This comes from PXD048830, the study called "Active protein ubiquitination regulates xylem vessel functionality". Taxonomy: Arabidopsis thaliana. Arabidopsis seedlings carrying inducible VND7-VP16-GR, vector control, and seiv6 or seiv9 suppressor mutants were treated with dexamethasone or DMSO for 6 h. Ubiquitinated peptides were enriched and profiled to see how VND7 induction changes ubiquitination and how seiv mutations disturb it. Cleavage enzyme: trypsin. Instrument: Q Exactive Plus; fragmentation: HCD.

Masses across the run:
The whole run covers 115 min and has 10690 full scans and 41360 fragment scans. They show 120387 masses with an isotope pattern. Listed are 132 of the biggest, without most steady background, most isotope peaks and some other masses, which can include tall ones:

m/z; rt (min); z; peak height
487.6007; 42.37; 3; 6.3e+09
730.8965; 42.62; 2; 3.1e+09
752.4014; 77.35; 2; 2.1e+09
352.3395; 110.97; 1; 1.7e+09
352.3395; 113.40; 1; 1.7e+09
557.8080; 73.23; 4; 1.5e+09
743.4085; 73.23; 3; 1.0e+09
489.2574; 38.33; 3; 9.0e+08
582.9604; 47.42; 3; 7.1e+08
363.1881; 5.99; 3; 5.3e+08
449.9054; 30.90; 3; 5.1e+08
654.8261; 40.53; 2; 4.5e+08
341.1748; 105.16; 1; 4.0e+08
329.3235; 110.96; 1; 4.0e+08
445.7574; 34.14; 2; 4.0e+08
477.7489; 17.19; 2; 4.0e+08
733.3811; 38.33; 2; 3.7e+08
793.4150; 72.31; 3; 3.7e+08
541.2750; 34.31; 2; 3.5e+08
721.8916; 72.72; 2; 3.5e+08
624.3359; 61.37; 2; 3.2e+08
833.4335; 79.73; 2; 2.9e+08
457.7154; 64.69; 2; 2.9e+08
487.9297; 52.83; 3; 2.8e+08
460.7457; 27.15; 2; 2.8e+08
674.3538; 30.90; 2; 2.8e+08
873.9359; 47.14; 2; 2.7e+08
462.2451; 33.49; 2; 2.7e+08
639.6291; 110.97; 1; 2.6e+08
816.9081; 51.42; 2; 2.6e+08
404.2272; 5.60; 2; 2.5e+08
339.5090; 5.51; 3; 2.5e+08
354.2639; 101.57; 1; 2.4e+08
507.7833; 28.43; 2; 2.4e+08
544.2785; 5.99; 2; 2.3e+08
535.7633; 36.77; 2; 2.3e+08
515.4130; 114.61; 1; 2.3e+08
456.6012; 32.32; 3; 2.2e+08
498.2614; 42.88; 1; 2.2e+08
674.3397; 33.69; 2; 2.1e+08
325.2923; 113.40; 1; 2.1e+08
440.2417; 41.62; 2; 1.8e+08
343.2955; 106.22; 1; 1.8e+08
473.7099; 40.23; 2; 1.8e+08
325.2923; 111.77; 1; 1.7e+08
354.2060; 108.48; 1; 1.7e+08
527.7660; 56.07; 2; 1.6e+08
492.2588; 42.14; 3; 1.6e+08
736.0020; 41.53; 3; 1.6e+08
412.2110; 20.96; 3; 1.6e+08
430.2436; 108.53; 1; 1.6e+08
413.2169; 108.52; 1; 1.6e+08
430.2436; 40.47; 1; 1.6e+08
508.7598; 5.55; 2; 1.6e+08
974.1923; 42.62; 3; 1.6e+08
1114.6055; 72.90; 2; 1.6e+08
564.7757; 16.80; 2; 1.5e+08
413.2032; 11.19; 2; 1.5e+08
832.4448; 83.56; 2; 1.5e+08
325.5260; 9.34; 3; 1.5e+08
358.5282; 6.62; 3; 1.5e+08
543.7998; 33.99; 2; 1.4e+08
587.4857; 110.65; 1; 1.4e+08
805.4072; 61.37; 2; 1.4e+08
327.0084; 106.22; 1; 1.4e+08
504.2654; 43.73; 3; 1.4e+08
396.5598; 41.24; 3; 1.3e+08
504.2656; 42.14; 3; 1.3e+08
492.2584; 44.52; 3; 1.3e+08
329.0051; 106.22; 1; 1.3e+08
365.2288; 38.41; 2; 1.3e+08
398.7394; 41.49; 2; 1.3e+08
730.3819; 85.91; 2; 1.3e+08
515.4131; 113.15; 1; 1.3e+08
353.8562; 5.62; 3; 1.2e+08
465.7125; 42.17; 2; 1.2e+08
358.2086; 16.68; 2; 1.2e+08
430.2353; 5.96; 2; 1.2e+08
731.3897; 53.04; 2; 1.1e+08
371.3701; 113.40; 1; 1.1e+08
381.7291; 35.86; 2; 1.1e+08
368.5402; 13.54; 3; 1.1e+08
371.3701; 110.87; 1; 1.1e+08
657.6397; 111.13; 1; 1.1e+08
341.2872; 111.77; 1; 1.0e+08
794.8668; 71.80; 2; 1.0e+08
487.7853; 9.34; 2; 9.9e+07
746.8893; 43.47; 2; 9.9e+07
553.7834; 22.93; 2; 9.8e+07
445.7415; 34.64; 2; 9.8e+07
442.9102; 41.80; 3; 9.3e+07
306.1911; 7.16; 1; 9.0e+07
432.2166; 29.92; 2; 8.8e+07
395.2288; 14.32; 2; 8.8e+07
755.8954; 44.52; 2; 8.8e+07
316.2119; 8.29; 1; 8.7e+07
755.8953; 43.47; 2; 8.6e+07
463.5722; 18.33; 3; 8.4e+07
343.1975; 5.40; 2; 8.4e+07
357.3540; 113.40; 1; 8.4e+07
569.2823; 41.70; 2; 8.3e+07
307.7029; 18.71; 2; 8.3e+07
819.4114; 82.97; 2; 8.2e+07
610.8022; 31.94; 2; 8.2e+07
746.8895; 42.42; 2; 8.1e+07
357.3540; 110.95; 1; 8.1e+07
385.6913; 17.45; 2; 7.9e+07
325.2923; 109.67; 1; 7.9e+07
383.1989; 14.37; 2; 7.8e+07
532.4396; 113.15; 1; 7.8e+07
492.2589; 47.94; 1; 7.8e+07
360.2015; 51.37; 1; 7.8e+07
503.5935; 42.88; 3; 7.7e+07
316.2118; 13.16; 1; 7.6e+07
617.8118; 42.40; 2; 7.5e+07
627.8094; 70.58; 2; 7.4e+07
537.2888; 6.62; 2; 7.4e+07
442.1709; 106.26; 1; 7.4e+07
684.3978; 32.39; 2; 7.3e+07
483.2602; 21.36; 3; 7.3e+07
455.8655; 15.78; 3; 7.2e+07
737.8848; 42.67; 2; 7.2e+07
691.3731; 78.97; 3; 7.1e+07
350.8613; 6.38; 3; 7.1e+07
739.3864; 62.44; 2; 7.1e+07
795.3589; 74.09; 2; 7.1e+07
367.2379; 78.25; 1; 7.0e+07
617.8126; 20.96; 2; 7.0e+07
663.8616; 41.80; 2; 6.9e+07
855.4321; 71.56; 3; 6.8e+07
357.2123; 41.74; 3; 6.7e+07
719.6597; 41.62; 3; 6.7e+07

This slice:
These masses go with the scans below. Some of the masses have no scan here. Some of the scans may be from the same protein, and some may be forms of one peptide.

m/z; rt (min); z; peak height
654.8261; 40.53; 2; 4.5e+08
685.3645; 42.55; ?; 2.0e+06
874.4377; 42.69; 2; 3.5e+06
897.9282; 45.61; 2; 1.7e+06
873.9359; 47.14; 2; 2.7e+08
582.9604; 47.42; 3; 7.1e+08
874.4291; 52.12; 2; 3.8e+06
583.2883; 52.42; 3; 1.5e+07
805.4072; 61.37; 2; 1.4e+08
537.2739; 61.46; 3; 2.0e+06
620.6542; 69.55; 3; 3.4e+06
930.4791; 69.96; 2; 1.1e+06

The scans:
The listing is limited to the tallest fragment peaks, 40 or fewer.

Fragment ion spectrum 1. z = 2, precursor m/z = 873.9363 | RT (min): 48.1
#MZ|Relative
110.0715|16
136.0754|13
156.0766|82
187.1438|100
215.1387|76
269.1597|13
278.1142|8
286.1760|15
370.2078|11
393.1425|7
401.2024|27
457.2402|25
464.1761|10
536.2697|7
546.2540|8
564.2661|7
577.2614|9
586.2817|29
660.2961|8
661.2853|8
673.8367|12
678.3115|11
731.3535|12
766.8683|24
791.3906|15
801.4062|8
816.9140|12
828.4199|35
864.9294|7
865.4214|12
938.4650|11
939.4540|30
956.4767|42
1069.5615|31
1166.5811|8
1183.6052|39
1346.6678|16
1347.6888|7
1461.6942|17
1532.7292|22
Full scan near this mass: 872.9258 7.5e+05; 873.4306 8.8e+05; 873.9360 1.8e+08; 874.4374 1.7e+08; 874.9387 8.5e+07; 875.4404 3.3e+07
Assignment: TLADYNIQK(+114.04)ESTLH - secure, 99%
Assigned peaks:
110.0715 → immonium H
136.0754 → immonium Y
156.0766 → y(1)
187.1438 → a(2)
215.1387 → b(2)
269.1597 → y(2)
278.1142 → internal-YN
286.1760 → b(3)
370.2078 → y(3)
393.1425 → internal-DYN
401.2024 → b(4)
457.2402 → y(4)
464.1761 → internal-ADYN
536.2697 → a(5)
546.2540 → b(5)-H2O
564.2661 → b(5)
586.2817 → y(5)
660.2961 → b(6)-H2O
661.2853 → b(6)-NH3
673.8367 → y(10)(2+)
678.3115 → b(6)
731.3535 → y(11)(2+)
766.8683 → y(12)(2+)
791.3906 → b(7)
828.4199 → y(6)
864.9294 → parent-H2O(2+)
865.4214 → parent-NH3(2+)
938.4650 → y(7)-H2O
939.4540 → y(7)-NH3
956.4767 → y(7)
1069.5615 → y(8)
1166.5811 → y(9)-NH3
1183.6052 → y(9)
1346.6678 → y(10)
1461.6942 → y(11)
1532.7292 → y(12)

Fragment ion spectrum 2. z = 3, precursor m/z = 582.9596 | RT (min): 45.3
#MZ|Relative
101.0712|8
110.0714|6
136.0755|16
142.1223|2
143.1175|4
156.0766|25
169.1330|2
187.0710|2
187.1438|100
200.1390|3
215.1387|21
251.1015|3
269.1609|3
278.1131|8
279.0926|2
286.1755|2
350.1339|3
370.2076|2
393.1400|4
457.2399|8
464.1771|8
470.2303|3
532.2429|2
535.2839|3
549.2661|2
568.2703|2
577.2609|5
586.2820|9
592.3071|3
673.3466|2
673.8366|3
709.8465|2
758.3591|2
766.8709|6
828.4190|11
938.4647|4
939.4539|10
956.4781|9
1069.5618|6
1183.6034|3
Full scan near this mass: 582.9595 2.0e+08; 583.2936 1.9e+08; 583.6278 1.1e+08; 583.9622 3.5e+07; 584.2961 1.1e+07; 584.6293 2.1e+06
Same neutral mass as scan 1, at another charge, but 3 min earlier. Shared peaks include scan 1's y(4), y(5), y(6), y(7), y(8), y(9), y(10)(2+) and y(12)(2+).
Assignment: TLADYNIQK(+114.04)ESTLH - secure, 99%
Assigned peaks:
101.0712 → immonium Q
110.0714 → immonium H
136.0755 → immonium Y
156.0766 → y(1)
187.0710 → internal-AD
187.1438 → a(2)
215.1387 → b(2)
269.1609 → y(2)
278.1131 → internal-YN
286.1755 → b(3)
350.1339 → internal-ADY
370.2076 → y(3)
393.1400 → internal-DYN
457.2399 → y(4)
464.1771 → internal-ADYN
470.2303 → y(7)-NH3(2+)
535.2839 → y(8)(2+)
568.2703 → y(5)-H2O
586.2820 → y(5)
592.3071 → y(9)(2+)
673.8366 → y(10)(2+)
758.3591 → y(12)-NH3(2+)
766.8709 → y(12)(2+)
828.4190 → y(6)
938.4647 → y(7)-H2O
939.4539 → y(7)-NH3
956.4781 → y(7)
1069.5618 → y(8)
1183.6034 → y(9)

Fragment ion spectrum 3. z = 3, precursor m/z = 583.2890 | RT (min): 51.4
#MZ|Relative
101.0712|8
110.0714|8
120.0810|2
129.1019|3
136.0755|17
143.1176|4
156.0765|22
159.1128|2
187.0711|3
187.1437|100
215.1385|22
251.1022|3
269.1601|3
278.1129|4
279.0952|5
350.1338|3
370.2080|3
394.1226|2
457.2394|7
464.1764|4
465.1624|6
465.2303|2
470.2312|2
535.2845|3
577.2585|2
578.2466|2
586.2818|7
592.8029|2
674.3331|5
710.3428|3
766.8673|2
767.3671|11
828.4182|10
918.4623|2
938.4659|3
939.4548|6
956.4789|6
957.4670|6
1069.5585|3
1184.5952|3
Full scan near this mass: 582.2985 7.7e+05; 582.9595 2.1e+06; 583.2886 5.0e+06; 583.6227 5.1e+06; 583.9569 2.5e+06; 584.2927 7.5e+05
Assignment: TLADYDIQK(+114.04)ESTLH - secure, 99%
Assigned peaks:
101.0712 → immonium Q
110.0714 → immonium H
136.0755 → immonium Y
156.0765 → y(1)
187.0711 → internal-AD
187.1437 → a(2)
215.1385 → b(2)
251.1022 → internal-DY-CO
269.1601 → y(2)
279.0952 → internal-DY
350.1338 → internal-ADY
370.2080 → y(3)
394.1226 → internal-DYD
457.2394 → y(4)
465.1624 → internal-ADYD
470.2312 → y(7)-NH3(2+)
535.2845 → y(8)(2+)
586.2818 → y(5)
592.8029 → y(9)(2+)
674.3331 → y(10)(2+)
767.3671 → y(12)(2+)
828.4182 → y(6)
938.4659 → y(7)-H2O
939.4548 → y(7)-NH3
956.4789 → y(7)
1069.5585 → y(8)
1184.5952 → y(9)

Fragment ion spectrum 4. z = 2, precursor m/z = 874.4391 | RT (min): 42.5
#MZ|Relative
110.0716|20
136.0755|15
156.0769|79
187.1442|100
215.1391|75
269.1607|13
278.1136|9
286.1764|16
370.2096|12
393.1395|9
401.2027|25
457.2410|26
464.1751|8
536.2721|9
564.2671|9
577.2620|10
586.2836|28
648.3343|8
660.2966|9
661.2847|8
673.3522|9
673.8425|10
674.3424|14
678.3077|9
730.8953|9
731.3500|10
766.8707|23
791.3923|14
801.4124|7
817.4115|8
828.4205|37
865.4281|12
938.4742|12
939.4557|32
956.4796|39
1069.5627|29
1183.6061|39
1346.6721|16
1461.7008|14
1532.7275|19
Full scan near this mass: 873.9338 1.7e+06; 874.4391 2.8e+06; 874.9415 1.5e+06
The same neutral mass as scan 3, in a different charge state, but 9 min earlier. The peaks in common include scan 3's y(1), y(2), y(3), y(4), y(5), y(6), y(7) and y(8).
Assignment: TLADYDIQK(+114.04)ESTLH - probable, 90%
Assigned peaks:
110.0716 → immonium H
136.0755 → immonium Y
156.0769 → y(1)
187.1442 → a(2)
215.1391 → b(2)
269.1607 → y(2)
286.1764 → b(3)
370.2096 → y(3)
401.2027 → b(4)
457.2410 → y(4)
536.2721 → a(5)
564.2671 → b(5)
586.2836 → y(5)
661.2847 → b(6)-H2O
731.3500 → b(12)-H2O(2+)
828.4205 → y(6)
865.4281 → parent-H2O(2+)
938.4742 → y(7)-H2O
939.4557 → y(7)-NH3
956.4796 → y(7)
1069.5627 → y(8)

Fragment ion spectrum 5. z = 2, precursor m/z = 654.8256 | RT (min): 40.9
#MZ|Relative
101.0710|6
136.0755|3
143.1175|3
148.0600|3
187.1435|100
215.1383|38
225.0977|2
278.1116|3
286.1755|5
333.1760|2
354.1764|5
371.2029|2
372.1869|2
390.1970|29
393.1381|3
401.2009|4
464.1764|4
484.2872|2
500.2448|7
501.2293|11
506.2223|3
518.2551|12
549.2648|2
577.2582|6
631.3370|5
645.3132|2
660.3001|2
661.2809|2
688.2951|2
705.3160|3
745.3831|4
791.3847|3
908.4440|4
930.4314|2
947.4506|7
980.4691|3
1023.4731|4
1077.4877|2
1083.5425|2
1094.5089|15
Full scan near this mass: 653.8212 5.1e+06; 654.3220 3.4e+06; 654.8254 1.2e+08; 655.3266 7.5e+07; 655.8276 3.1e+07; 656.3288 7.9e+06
Compared with scan 2, this peptide measures about 438.22 Da lighter. Recurring here: that scan's b(2) and b(3). Shifted by that mass: scan 2's y(5) to 148.0600 (y(1) here), y(6) to 390.1970 (y(2) here), y(7) to 518.2551 (y(3) here), y(8) to 631.3370 (y(4) here), y(9) to 745.3831 (y(5) here).
Assignment: TLADYNIQK(+114.04)E - secure, 99%
Assigned peaks:
101.0710 → immonium Q
136.0755 → immonium Y
148.0600 → y(1)
187.1435 → a(2)
215.1383 → b(2)
278.1116 → internal-YN
286.1755 → b(3)
371.2029 → internal-QK(+114.04)
372.1869 → y(2)-H2O
390.1970 → y(2)
393.1381 → internal-DYN
401.2009 → b(4)
464.1764 → internal-ADYN
484.2872 → internal-IQK(+114.04)
500.2448 → y(3)-H2O
501.2293 → y(3)-NH3
506.2223 → internal-DYNI
518.2551 → y(3)
631.3370 → y(4)
660.3001 → b(6)-H2O
661.2809 → b(6)-NH3
745.3831 → y(5)
791.3847 → b(7)
908.4440 → y(6)
1023.4731 → y(7)
1077.4877 → y(8)-NH3
1094.5089 → y(8)

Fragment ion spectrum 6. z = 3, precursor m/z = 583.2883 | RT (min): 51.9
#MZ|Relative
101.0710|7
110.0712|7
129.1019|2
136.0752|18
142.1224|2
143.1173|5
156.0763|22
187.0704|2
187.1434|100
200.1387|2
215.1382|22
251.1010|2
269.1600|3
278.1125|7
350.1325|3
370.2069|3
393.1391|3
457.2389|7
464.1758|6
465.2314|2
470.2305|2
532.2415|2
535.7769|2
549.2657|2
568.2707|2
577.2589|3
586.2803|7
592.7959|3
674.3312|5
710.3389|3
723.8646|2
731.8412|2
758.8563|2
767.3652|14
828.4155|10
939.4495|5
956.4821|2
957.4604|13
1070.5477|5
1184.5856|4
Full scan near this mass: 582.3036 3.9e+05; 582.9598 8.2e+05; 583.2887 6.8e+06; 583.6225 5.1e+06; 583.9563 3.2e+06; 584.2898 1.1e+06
Same precursor as scan 3. The peaks in common include that scan's y(4), y(5), y(6), y(7), y(9), y(9)(2+), y(10)(2+) and y(12)(2+).
Assignment: TLADYDIQK(+114.04)ESTLH - secure, 99%
Assigned peaks:
101.0710 → immonium Q
110.0712 → immonium H
136.0752 → immonium Y
156.0763 → y(1)
187.0704 → internal-AD
187.1434 → a(2)
215.1382 → b(2)
269.1600 → y(2)
350.1325 → internal-ADY
370.2069 → y(3)
457.2389 → y(4)
470.2305 → y(7)-NH3(2+)
568.2707 → y(5)-H2O
586.2803 → y(5)
592.7959 → y(9)(2+)
674.3312 → y(10)(2+)
731.8412 → y(11)(2+)
767.3652 → y(12)(2+)
828.4155 → y(6)
939.4495 → y(7)-NH3
956.4821 → y(7)
1184.5856 → y(9)

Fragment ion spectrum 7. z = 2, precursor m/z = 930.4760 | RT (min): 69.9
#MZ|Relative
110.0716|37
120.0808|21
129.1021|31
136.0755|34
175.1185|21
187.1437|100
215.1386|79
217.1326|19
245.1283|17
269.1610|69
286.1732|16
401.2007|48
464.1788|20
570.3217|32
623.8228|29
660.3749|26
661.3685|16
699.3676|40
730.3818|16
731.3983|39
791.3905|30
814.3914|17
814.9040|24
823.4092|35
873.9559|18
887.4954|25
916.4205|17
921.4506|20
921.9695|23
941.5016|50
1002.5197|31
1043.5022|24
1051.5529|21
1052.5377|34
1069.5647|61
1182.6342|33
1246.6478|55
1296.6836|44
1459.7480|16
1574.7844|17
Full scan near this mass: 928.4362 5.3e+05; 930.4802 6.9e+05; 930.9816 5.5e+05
Relative to scan 1, this peptide measures about 113.08 Da heavier. Recurring here: that scan's b(2), b(3), b(4) and b(7). Shifted by that mass: that scan's y(1) to 269.1610 (y(2) here), y(4) to 570.3217 (y(5) here), y(5) to 699.3676 (y(6) here), y(6) to 941.5016 (y(7) here), y(7) to 1069.5647 (y(8) here).
Assignment: TLADYNIQK(+114.04)ESTLHL - secure, 99%
Assigned peaks:
110.0716 → immonium H
136.0755 → immonium Y
187.1437 → a(2)
215.1386 → b(2)
269.1610 → y(2)
286.1732 → b(3)
401.2007 → b(4)
464.1788 → internal-ADYN
570.3217 → y(5)
699.3676 → y(6)
730.3818 → y(11)(2+)
791.3905 → b(7)
814.3914 → y(13)-H2O(2+)
814.9040 → y(13)-NH3(2+)
823.4092 → y(13)(2+)
921.9695 → parent-NH3(2+)
941.5016 → y(7)
1051.5529 → y(8)-H2O
1052.5377 → y(8)-NH3
1069.5647 → y(8)
1182.6342 → y(9)
1296.6836 → y(10)
1459.7480 → y(11)
1574.7844 → y(12)

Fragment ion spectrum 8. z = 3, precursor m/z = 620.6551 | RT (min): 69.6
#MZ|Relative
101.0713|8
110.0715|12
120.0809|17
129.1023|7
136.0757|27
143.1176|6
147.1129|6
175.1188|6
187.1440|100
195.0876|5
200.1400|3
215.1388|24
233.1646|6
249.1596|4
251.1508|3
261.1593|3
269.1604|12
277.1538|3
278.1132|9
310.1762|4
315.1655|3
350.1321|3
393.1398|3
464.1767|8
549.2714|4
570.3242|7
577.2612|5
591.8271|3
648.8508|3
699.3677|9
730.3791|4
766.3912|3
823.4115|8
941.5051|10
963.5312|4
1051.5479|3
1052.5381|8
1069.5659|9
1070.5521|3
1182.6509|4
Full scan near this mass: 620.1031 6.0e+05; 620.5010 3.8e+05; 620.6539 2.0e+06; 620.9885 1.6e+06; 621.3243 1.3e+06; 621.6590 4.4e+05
The same neutral mass as scan 7, at another charge and at about the same time. Shared peaks include scan 7's y(2), y(5), y(6), y(7), y(8), y(9), y(11)(2+) and y(13)(2+).
Assignment: TLADYNIQK(+114.04)ESTLHL - secure, 99%
Assigned peaks:
101.0713 → immonium Q
110.0715 → immonium H
136.0757 → immonium Y
187.1440 → a(2)
215.1388 → b(2)
251.1508 → y(2)-H2O
269.1604 → y(2)
278.1132 → internal-YN
350.1321 → internal-ADY
393.1398 → internal-DYN
464.1767 → internal-ADYN
570.3242 → y(5)
591.8271 → y(9)(2+)
648.8508 → y(10)(2+)
699.3677 → y(6)
730.3791 → y(11)(2+)
823.4115 → y(13)(2+)
941.5051 → y(7)
1051.5479 → y(8)-H2O
1052.5381 → y(8)-NH3
1069.5659 → y(8)
1182.6509 → y(9)

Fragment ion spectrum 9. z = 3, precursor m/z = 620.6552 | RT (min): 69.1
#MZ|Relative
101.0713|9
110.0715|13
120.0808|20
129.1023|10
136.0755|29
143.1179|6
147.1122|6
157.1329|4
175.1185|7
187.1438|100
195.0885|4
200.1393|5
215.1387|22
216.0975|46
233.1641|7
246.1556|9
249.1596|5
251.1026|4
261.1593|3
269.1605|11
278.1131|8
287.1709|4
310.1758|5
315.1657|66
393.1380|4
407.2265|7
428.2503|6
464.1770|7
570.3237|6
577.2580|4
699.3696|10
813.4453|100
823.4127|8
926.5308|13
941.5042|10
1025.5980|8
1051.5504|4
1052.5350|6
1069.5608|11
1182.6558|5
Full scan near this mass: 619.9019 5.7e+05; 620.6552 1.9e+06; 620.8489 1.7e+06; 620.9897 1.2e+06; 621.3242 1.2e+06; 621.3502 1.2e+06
Same precursor as scan 8. The peaks in common include that scan's b(2), y(2), y(5), y(6), y(7), y(8), y(9) and y(13)(2+).
Assignment: TLADYNIQK(+114.04)ESTLHL - secure, 99%
Assigned peaks:
101.0713 → immonium Q
110.0715 → immonium H
136.0755 → immonium Y
187.1438 → a(2)
215.1387 → b(2)
269.1605 → y(2)
393.1380 → internal-DYN
464.1770 → internal-ADYN
570.3237 → y(5)
699.3696 → y(6)
823.4127 → y(13)(2+)
941.5042 → y(7)
1051.5504 → y(8)-H2O
1052.5350 → y(8)-NH3
1069.5608 → y(8)
1182.6558 → y(9)

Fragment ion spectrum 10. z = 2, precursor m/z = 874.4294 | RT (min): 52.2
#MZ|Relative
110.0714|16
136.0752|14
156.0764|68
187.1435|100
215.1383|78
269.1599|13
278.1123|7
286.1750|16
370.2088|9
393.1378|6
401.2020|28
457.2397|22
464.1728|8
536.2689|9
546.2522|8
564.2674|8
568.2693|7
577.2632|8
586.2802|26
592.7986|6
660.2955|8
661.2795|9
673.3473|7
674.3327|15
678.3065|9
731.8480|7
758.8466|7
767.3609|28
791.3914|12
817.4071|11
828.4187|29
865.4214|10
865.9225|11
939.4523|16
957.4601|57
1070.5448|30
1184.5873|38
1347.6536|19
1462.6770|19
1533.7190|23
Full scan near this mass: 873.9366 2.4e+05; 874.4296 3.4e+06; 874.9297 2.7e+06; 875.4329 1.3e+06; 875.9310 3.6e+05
The same neutral mass as scan 3, in a different charge state. Recurring here: scan 3's y(3), y(4), y(5), y(6), y(9), y(9)(2+), y(10)(2+) and y(12)(2+).
Assignment: TLADYDIQK(+114.04)ESTLH - secure, 99%
Assigned peaks:
110.0714 → immonium H
136.0752 → immonium Y
156.0764 → y(1)
187.1435 → a(2)
215.1383 → b(2)
269.1599 → y(2)
286.1750 → b(3)
370.2088 → y(3)
401.2020 → b(4)
457.2397 → y(4)
536.2689 → a(5)
546.2522 → b(5)-H2O
564.2674 → b(5)
568.2693 → y(5)-H2O
586.2802 → y(5)
592.7986 → y(9)(2+)
661.2795 → b(6)-H2O
674.3327 → y(10)(2+)
731.8480 → y(11)(2+)
758.8466 → y(12)-NH3(2+)
767.3609 → y(12)(2+)
828.4187 → y(6)
865.4214 → parent-H2O(2+)
865.9225 → parent-H2O(2+)+i
939.4523 → y(7)-NH3
1184.5873 → y(9)
1347.6536 → y(10)
1462.6770 → y(11)
1533.7190 → y(12)

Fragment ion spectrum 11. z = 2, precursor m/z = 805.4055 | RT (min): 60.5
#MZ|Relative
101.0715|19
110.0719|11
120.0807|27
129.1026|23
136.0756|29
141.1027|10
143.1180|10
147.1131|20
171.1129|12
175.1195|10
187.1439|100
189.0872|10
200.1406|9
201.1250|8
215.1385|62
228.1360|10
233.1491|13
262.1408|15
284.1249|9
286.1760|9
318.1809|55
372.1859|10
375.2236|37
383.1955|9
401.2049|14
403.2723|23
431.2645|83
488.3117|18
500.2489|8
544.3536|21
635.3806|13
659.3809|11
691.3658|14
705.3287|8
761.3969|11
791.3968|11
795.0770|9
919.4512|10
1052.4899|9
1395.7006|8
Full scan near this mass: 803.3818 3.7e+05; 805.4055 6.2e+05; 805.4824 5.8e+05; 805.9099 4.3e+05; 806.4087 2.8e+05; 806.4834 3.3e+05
Against scan 2, the neutral mass is about 137.06 Da lighter. Shared peaks include that scan's b(2) and b(3). Shifted by that mass: that scan's y(3) to 233.1491 (y(2) here), y(6) to 691.3658 (y(5) here).
Assignment: TLADYNIQK(+114.04)ESTL - secure, 99%
Assigned peaks:
101.0715 → immonium Q
136.0756 → immonium Y
187.1439 → a(2)
215.1385 → b(2)
233.1491 → y(2)
286.1760 → b(3)
383.1955 → b(4)-H2O
401.2049 → b(4)
500.2489 → internal-QK(+114.04)E
691.3658 → y(5)
791.3968 → b(7)
919.4512 → b(8)
1395.7006 → y(11)

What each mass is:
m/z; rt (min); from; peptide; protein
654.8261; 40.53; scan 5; TLADYNIQK(+114.04)E; RUB2 (or a close relative)
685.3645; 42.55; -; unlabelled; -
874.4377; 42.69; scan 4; TLADYDIQK(+114.04)ESTLH; RUB2 (or a close relative)
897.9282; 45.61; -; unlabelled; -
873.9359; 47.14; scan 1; TLADYNIQK(+114.04)ESTLH; RUB2 (or a close relative)
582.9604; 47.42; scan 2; TLADYNIQK(+114.04)ESTLH; RUB2 (or a close relative)
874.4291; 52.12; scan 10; TLADYDIQK(+114.04)ESTLH; RUB2 (or a close relative)
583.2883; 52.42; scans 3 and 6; TLADYDIQK(+114.04)ESTLH; RUB2 (or a close relative)
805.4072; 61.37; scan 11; TLADYNIQK(+114.04)ESTL; RUB2 (or a close relative)
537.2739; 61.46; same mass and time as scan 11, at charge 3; TLADYNIQK(+114.04)ESTL; RUB2 (or a close relative)
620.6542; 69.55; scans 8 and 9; TLADYNIQK(+114.04)ESTLHL; RUB2 (or a close relative)
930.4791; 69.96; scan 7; TLADYNIQK(+114.04)ESTLHL; RUB2 (or a close relative)

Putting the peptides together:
- Scans 1, 2, 3, 4, 5, 6, 7, 8, 9, 10 and 11: 5 peptides of Ubiquitin-NEDD8-like protein RUB2 (RUB2, Q8RUC6). These scans cover residues 55-69 of its 154 residues. Each could also come from a close relative.